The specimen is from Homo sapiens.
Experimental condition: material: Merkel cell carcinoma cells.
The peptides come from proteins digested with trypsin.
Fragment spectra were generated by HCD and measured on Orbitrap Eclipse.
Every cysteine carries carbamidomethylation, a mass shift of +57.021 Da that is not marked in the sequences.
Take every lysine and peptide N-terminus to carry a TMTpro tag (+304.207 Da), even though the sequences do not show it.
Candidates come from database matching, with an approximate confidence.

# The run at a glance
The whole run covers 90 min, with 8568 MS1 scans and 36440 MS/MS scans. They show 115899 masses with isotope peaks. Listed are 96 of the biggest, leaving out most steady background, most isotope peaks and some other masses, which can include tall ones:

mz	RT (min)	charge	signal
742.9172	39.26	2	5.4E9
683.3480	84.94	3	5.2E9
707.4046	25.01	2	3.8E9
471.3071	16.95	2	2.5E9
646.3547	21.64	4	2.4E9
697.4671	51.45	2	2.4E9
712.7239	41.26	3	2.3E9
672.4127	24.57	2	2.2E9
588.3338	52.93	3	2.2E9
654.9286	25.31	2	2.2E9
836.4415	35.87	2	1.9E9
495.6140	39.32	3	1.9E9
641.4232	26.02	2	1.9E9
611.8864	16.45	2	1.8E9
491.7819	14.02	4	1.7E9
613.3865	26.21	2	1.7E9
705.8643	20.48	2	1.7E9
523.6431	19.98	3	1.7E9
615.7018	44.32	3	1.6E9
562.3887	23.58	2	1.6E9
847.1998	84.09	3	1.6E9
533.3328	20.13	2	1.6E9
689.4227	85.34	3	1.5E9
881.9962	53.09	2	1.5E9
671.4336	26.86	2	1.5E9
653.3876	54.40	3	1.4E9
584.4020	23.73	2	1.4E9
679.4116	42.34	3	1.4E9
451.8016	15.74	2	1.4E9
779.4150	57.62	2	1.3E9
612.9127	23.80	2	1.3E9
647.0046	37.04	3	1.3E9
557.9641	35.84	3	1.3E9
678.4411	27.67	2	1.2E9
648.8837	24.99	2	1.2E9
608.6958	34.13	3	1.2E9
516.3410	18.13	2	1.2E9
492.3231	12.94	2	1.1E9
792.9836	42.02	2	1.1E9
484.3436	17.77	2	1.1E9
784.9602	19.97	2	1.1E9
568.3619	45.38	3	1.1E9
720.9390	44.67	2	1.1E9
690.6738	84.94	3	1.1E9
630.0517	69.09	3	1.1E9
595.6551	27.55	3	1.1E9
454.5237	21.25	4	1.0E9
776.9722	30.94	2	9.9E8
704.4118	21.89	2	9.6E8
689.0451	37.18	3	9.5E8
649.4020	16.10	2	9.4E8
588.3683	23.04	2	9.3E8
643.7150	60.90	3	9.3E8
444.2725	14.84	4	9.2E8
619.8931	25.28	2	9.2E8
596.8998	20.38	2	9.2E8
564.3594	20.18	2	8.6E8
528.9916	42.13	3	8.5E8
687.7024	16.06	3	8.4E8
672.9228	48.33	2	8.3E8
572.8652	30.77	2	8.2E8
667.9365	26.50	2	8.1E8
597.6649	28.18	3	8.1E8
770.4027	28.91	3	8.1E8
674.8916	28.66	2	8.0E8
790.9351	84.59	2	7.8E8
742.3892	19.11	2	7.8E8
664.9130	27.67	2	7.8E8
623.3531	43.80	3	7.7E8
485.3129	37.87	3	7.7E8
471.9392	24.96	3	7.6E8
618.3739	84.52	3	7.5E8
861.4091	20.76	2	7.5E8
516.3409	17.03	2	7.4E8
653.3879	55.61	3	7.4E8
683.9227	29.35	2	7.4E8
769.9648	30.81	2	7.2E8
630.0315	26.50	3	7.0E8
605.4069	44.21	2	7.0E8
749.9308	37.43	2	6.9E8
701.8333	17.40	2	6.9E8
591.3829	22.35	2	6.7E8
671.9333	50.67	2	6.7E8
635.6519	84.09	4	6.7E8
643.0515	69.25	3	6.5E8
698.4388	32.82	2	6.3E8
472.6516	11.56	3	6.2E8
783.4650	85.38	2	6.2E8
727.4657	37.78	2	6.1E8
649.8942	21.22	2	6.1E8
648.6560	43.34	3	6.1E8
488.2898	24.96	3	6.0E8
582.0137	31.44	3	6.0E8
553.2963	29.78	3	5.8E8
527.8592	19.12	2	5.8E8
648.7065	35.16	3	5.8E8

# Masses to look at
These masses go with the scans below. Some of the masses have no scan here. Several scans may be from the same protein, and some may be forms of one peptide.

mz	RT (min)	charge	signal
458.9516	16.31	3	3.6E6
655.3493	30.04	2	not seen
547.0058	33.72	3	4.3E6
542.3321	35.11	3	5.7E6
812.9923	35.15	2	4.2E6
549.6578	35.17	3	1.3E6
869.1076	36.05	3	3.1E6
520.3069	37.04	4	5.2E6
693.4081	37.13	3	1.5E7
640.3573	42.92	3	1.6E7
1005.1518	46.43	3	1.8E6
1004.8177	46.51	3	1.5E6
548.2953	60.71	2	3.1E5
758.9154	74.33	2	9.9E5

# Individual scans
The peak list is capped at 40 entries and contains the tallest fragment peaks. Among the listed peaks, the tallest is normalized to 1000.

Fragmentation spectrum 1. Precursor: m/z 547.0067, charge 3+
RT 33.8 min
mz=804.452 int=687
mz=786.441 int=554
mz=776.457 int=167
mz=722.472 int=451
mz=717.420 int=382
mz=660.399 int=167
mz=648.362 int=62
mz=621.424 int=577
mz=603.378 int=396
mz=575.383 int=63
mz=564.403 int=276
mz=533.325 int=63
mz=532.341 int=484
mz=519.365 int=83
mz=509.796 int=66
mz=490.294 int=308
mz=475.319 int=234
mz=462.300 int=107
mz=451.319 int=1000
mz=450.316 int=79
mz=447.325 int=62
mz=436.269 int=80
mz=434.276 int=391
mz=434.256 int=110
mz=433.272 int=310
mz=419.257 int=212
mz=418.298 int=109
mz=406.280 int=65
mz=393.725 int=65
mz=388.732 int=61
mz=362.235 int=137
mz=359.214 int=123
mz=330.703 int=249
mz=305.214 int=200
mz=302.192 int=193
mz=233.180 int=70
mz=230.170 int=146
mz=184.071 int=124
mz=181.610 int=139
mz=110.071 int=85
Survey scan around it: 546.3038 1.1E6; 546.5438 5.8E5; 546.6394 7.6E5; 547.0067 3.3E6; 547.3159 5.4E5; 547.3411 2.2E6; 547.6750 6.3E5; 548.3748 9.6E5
Hits:
#1 GIGAGGSITGLK [very high]
Interpreted peaks: intact tag at 305.214, b1 at 362.235, a2 at 447.325, y1 at 451.319, b2 at 475.319, b3 at 532.341, y2 at 564.403, a4 at 575.383, b4 at 603.378, y3 at 621.424, b5 at 660.399, b6 at 717.420, y4 at 722.472, a7 at 776.457, b7-H2O at 786.441, b7 at 804.452

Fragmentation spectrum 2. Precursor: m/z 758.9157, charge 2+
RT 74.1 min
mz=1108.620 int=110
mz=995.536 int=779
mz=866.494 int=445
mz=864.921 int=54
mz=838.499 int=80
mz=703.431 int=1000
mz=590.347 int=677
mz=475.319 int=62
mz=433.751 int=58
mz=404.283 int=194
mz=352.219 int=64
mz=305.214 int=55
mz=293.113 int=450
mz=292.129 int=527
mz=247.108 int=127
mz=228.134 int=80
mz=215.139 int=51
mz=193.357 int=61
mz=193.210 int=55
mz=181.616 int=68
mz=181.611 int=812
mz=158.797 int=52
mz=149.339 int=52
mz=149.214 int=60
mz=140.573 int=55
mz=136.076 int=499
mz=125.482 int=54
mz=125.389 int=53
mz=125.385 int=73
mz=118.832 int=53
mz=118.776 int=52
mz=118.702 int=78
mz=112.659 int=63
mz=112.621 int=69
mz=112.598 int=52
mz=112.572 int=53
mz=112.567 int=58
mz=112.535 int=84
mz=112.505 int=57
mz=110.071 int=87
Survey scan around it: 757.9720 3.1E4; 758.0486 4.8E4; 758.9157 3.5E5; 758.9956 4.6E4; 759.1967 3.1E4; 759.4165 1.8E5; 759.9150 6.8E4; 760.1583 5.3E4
Hits:
#1 VADLYELVQY [very high]
Interpreted peaks: Y immonium at 136.076, int(VQ) at 228.134, y2-H2O at 292.129, y2-NH3 at 293.113, intact tag at 305.214, b1 at 404.283, b2 at 475.319, b3 at 590.347, b4 at 703.431, a5 at 838.499, b5 at 866.494, b6 at 995.536, b7 at 1108.620

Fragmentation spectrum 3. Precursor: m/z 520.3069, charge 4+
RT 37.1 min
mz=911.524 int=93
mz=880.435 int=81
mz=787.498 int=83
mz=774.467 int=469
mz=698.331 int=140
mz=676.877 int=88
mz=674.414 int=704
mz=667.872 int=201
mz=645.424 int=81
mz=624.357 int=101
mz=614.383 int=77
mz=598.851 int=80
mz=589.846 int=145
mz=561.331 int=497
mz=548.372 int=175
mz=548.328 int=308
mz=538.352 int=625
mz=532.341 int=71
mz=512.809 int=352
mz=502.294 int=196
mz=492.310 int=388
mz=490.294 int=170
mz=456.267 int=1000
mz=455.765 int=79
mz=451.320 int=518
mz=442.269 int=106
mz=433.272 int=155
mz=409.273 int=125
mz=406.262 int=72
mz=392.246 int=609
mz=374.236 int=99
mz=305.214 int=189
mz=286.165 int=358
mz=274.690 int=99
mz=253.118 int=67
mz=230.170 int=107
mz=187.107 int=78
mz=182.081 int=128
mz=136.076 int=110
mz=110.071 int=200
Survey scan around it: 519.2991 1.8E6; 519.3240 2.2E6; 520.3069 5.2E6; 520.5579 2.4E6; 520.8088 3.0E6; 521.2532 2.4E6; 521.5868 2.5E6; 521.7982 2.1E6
Hits:
#1 LNLEHIATSSAVSK [very high]
Interpreted peaks: H immonium at 110.071, int(VS) at 187.107, intact tag at 305.214, y1 at 451.320, b5^2+ at 456.267, b6^2+ at 512.809, b2 at 532.341, y2 at 538.352, b7^2+ at 548.328, b8-H2O^2+ at 589.846, b8^2+ at 598.851, b3 at 645.424, b10-H2O^2+ at 676.877, b4 at 774.467, b5 at 911.524

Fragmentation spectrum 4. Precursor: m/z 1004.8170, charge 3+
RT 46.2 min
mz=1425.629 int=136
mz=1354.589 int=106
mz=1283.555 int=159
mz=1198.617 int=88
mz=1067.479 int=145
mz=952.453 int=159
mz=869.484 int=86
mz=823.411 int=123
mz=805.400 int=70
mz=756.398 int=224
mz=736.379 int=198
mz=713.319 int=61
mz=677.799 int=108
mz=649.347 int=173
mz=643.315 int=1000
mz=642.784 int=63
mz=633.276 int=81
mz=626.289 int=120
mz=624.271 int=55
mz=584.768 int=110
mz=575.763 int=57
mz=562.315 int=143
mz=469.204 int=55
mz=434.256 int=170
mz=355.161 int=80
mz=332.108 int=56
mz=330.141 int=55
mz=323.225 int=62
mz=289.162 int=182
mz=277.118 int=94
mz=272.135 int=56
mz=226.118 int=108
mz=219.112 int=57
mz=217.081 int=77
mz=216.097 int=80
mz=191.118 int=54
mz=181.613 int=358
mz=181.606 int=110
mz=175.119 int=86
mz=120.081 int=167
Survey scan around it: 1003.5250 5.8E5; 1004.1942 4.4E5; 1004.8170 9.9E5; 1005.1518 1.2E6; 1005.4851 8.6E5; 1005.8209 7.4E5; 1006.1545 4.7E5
Hits:
#1 EQSSSEDTDAAFELNSQLLPQENR [very high]
Interpreted peaks: F immonium at 120.081, y1 at 175.119, int(AF-CO) at 191.118, int(QS) at 216.097, int(SE) at 217.081, int(AF) at 219.112, int(PQ) at 226.118, y2-NH3 at 272.135, int(FE) at 277.118, y2 at 289.162, int(NSQ) at 330.141, int(SED) at 332.108, int(PQE) at 355.161, b1 at 434.256, int(PQEN) at 469.204, b2 at 562.315, y5-NH3 at 626.289, y5 at 643.315, b3 at 649.347, b4 at 736.379, y6 at 756.398, b5-H2O at 805.400, b5 at 823.411, y7 at 869.484, b6 at 952.453, b7 at 1067.479, y10 at 1198.617, b9 at 1283.555, b10 at 1354.589, b11 at 1425.629

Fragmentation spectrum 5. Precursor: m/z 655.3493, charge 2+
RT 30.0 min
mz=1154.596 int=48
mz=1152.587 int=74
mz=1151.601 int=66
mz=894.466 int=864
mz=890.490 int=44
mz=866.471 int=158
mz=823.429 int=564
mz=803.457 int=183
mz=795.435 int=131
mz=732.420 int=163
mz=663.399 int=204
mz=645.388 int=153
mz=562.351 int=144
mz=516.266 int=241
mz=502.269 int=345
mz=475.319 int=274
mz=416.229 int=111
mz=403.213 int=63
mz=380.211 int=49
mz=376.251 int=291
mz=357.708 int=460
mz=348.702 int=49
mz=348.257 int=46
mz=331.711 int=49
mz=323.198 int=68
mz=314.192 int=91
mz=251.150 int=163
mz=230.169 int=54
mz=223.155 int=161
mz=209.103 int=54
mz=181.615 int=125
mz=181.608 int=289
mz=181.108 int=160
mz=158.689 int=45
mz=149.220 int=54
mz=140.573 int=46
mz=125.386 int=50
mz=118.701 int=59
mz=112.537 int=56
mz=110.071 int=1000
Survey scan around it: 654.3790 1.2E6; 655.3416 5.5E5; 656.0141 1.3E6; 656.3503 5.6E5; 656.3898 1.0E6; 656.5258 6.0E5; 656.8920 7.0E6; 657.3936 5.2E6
Hits:
#1 AVSTCAHLF [very high]
Interpreted peaks: H immonium at 110.071, int(AH-CO) at 181.108, int(AH) at 209.103, int(HL-CO) at 223.155, int(HL) at 251.150, a1 at 348.257, b1 at 376.251, y3 at 416.229, b2 at 475.319, b7^2+ at 516.266, b3 at 562.351, b4-H2O at 645.388, b4 at 663.399, a5 at 795.435, b5 at 823.429, a6 at 866.471, b6 at 894.466

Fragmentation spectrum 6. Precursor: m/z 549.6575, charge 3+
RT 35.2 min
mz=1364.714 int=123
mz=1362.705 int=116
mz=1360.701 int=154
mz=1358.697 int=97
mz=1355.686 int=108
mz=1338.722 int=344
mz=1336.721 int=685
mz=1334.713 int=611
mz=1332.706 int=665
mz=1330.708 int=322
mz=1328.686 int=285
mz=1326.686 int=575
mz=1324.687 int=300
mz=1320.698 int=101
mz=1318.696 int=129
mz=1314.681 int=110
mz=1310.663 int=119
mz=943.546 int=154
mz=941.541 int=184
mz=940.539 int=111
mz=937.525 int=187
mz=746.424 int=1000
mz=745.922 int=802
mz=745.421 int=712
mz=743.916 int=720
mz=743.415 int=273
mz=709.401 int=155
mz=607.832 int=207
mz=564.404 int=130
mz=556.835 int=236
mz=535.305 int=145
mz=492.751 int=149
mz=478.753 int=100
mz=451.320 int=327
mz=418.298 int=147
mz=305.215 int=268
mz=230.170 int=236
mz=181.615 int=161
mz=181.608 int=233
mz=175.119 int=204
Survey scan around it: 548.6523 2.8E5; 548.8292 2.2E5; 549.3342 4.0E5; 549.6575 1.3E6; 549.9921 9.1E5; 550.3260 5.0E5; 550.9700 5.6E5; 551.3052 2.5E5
Hits: no reliable match

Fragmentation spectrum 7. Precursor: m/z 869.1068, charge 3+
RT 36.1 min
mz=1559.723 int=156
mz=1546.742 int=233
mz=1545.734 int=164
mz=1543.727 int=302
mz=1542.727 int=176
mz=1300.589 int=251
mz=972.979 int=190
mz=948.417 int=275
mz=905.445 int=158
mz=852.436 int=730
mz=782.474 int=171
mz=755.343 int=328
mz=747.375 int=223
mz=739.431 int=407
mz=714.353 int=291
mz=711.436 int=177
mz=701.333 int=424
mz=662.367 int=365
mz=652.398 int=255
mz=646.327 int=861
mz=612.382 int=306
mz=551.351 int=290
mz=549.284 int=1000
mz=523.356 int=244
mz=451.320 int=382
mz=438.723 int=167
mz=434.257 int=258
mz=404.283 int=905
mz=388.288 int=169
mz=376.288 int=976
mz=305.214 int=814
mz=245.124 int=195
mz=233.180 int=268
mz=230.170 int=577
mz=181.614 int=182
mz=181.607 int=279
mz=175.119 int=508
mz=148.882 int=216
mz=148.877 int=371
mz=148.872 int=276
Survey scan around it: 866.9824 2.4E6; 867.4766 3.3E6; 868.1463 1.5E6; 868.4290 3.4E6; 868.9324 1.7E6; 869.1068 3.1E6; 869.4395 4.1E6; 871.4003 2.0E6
Hits:
#1 EDLPNLESSEETEQINK with a sodium ion in place of a proton (+21.982 Da) (unlocalised) [low]
Interpreted peaks: intact tag at 305.214, b1 at 434.257, y1 at 451.320, b2 at 549.284, b3 at 662.367

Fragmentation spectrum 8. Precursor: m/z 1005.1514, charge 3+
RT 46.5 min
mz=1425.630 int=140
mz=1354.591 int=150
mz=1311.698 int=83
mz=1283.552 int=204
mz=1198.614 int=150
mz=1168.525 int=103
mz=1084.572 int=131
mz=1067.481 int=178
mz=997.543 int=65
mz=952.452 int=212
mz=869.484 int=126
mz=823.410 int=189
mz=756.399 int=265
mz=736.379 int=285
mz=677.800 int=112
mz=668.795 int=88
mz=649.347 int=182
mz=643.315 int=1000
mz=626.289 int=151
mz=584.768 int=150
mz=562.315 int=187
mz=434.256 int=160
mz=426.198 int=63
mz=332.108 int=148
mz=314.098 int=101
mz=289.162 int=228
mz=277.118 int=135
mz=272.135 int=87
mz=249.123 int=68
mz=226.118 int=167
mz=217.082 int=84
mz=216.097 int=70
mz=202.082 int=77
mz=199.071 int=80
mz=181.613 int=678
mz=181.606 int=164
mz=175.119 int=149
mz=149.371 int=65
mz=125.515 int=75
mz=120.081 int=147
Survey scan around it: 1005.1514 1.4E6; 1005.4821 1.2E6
Hits:
#1 EQSSSEDTDAAFELNSQLLPQENR via the M+1 peak [very high]
Interpreted peaks: F immonium at 120.081, y1 at 175.119, int(SE-H2O) at 199.071, int(NS) at 202.082, int(QS) at 216.097, int(SE) at 217.082, int(PQ) at 226.118, int(FE-CO) at 249.123, y2-NH3 at 272.135, int(FE) at 277.118, y2 at 289.162, int(SED-H2O) at 314.098, int(SED) at 332.108, b1 at 434.256, b2 at 562.315, y5-NH3 at 626.289, y5 at 643.315, b3 at 649.347, b4 at 736.379, y6 at 756.399, b5 at 823.410, y7 at 869.484, b6 at 952.452, y8 at 997.543, b7 at 1067.481, y9 at 1084.572, b8 at 1168.525, y10 at 1198.614, b9 at 1283.552, y11 at 1311.698, b10 at 1354.591, b11 at 1425.630

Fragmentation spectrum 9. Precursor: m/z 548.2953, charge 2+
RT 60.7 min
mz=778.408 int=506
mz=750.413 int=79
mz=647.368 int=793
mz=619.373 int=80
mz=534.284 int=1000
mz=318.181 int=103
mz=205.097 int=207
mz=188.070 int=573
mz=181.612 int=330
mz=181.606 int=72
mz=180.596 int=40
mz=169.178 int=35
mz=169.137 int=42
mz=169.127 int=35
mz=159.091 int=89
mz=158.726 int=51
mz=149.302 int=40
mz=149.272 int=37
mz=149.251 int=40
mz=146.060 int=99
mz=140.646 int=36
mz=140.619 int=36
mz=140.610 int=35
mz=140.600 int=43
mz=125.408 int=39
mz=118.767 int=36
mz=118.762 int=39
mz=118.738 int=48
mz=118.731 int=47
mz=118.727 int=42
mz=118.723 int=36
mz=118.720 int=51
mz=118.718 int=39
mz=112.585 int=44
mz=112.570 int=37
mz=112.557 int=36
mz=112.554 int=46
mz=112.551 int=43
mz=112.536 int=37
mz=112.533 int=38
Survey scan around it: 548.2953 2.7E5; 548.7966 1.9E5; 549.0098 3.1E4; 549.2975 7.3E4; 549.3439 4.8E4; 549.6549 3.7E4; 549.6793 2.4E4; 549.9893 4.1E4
Hits:
#1 GGDIMLW [high]
Interpreted peaks: W immonium at 159.091, y1 at 205.097, y2 at 318.181, b3 at 534.284, a4 at 619.373, b4 at 647.368, a5 at 750.413, b5 at 778.408

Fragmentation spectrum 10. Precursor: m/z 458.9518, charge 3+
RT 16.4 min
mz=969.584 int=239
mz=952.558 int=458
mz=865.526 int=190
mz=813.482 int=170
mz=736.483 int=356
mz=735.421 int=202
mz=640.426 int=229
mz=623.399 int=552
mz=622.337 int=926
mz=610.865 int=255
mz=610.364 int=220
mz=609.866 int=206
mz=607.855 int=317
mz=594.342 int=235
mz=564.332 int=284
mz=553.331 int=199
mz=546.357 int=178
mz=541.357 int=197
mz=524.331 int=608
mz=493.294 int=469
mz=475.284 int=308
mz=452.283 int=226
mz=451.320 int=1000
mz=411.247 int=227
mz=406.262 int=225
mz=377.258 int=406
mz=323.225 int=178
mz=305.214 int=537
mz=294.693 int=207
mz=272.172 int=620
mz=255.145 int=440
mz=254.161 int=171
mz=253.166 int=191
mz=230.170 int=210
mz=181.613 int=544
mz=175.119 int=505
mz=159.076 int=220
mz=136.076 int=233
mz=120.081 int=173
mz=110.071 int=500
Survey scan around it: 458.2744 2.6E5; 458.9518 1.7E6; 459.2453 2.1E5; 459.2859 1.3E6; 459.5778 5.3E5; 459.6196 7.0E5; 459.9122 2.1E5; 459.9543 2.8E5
Hits:
#1 TSEIVLRPR [very high]
Interpreted peaks: y1 at 175.119, y2-H2O at 254.161, y2-NH3 at 255.145, y2 at 272.172, intact tag at 305.214, y6^2+ at 377.258, b1 at 406.262, y3-NH3 at 411.247, b2-H2O at 475.284, b2 at 493.294, y4-NH3 at 524.331, y4 at 541.357, a3 at 594.342, b3 at 622.337, y5-NH3 at 623.399, y5 at 640.426, b4 at 735.421, y6-NH3 at 736.483, y7-NH3 at 865.526, y8-NH3 at 952.558, y8 at 969.584

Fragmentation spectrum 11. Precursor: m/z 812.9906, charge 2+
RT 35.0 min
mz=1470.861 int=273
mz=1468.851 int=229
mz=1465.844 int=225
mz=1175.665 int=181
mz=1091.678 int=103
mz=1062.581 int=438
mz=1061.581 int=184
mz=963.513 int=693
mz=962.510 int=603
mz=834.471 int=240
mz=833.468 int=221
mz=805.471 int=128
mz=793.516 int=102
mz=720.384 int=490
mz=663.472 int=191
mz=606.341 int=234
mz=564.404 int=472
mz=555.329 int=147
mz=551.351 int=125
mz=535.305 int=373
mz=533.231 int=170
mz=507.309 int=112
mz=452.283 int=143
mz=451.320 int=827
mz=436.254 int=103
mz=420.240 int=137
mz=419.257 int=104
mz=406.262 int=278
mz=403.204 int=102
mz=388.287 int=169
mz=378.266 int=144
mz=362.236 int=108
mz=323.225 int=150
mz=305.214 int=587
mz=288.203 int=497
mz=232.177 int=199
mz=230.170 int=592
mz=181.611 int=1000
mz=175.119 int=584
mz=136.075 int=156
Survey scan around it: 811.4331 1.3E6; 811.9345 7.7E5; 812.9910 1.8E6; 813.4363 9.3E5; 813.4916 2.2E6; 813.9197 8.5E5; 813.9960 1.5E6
Hits:
#1 TEANLEVLK [very high]
Interpreted peaks: intact tag at 305.214, a1 at 378.266, b1 at 406.262, y1 at 451.320, a2 at 507.309, b2 at 535.305, y2 at 564.404, b3 at 606.341, y3 at 663.472, b4 at 720.384, a5 at 805.471, b5 at 833.468, b6 at 962.510, b6 13C at 963.513, b7 at 1061.581

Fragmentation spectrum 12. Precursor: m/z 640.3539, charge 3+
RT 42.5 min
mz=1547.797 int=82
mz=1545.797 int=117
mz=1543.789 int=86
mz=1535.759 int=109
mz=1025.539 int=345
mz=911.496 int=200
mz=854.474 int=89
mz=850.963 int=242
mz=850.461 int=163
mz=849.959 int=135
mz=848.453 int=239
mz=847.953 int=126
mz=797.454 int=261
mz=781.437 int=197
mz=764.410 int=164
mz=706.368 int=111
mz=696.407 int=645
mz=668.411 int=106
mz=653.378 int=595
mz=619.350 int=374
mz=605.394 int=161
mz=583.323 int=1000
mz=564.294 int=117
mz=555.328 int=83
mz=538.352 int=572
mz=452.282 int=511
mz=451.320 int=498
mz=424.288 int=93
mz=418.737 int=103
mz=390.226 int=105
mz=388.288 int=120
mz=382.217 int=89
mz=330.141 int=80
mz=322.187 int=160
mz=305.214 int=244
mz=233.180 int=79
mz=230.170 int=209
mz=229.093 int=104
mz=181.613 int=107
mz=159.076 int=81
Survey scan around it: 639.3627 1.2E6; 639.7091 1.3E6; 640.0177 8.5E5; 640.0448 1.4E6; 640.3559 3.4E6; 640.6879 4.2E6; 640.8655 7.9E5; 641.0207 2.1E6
Hits:
#1 FMITGGNLQDSK [very high]
Interpreted peaks: int(TG) at 159.076, int(GGN) at 229.093, intact tag at 305.214, int(TGGN) at 330.141, y4-H2O^2+ at 382.217, a1 at 424.288, y1 at 451.320, b1 at 452.282, y2 at 538.352, a2 at 555.328, b2 at 583.323, y3 at 653.378, a3 at 668.411, b3 at 696.407, y4-NH3 at 764.410, y4 at 781.437, b4 at 797.454, b5 at 854.474, b6 at 911.496, b7 at 1025.539

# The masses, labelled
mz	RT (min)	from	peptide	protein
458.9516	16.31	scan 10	TSEIVLRPR	DDB2
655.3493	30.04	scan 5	AVSTCAHLF	VPS35
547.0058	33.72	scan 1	GIGAGGSITGLK	DDB2
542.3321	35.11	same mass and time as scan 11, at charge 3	TEANLEVLK	TATDN1
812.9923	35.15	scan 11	TEANLEVLK	TATDN1
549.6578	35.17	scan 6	unassigned	-
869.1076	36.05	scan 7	EDLPNLESSEETEQINK and a sodium ion in place of a proton (+21.982 Da), position not fixed by the fragments (only a guess)	VPS35, if the peptide is right
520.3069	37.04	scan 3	LNLEHIATSSAVSK	VPS35
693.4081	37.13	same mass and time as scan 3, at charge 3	LNLEHIATSSAVSK	VPS35
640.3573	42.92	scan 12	FMITGGNLQDSK	TATDN1
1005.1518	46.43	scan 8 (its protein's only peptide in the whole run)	EQSSSEDTDAAFELNSQLLPQENR via the M+1 peak	PDE7A (rests on one peptide)
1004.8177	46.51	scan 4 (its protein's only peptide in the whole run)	EQSSSEDTDAAFELNSQLLPQENR	PDE7A (rests on one peptide)
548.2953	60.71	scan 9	GGDIMLW	DDB2
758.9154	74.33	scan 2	VADLYELVQY	VPS35

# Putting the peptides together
- Scans 1, 9 and 10: 3 peptides of DNA damage-binding protein 2 (DDB2, Q92466). These scans cover residues 12-20, 133-139 and 152-163 of its 427 residues.
- Scans 2, 3 and 5: 3 peptides of Vacuolar protein sorting-associated protein 35 (VPS35, Q96QK1). These scans cover residues 91-100, 383-396 and 669-677 of its 796 residues. Scan 7 may belong here too.
- Scans 11 and 12: 2 peptides of Deoxyribonuclease TATDN1 (TATDN1, Q6P1N9). These scans cover residues 47-58 and 202-210 of its 297 residues.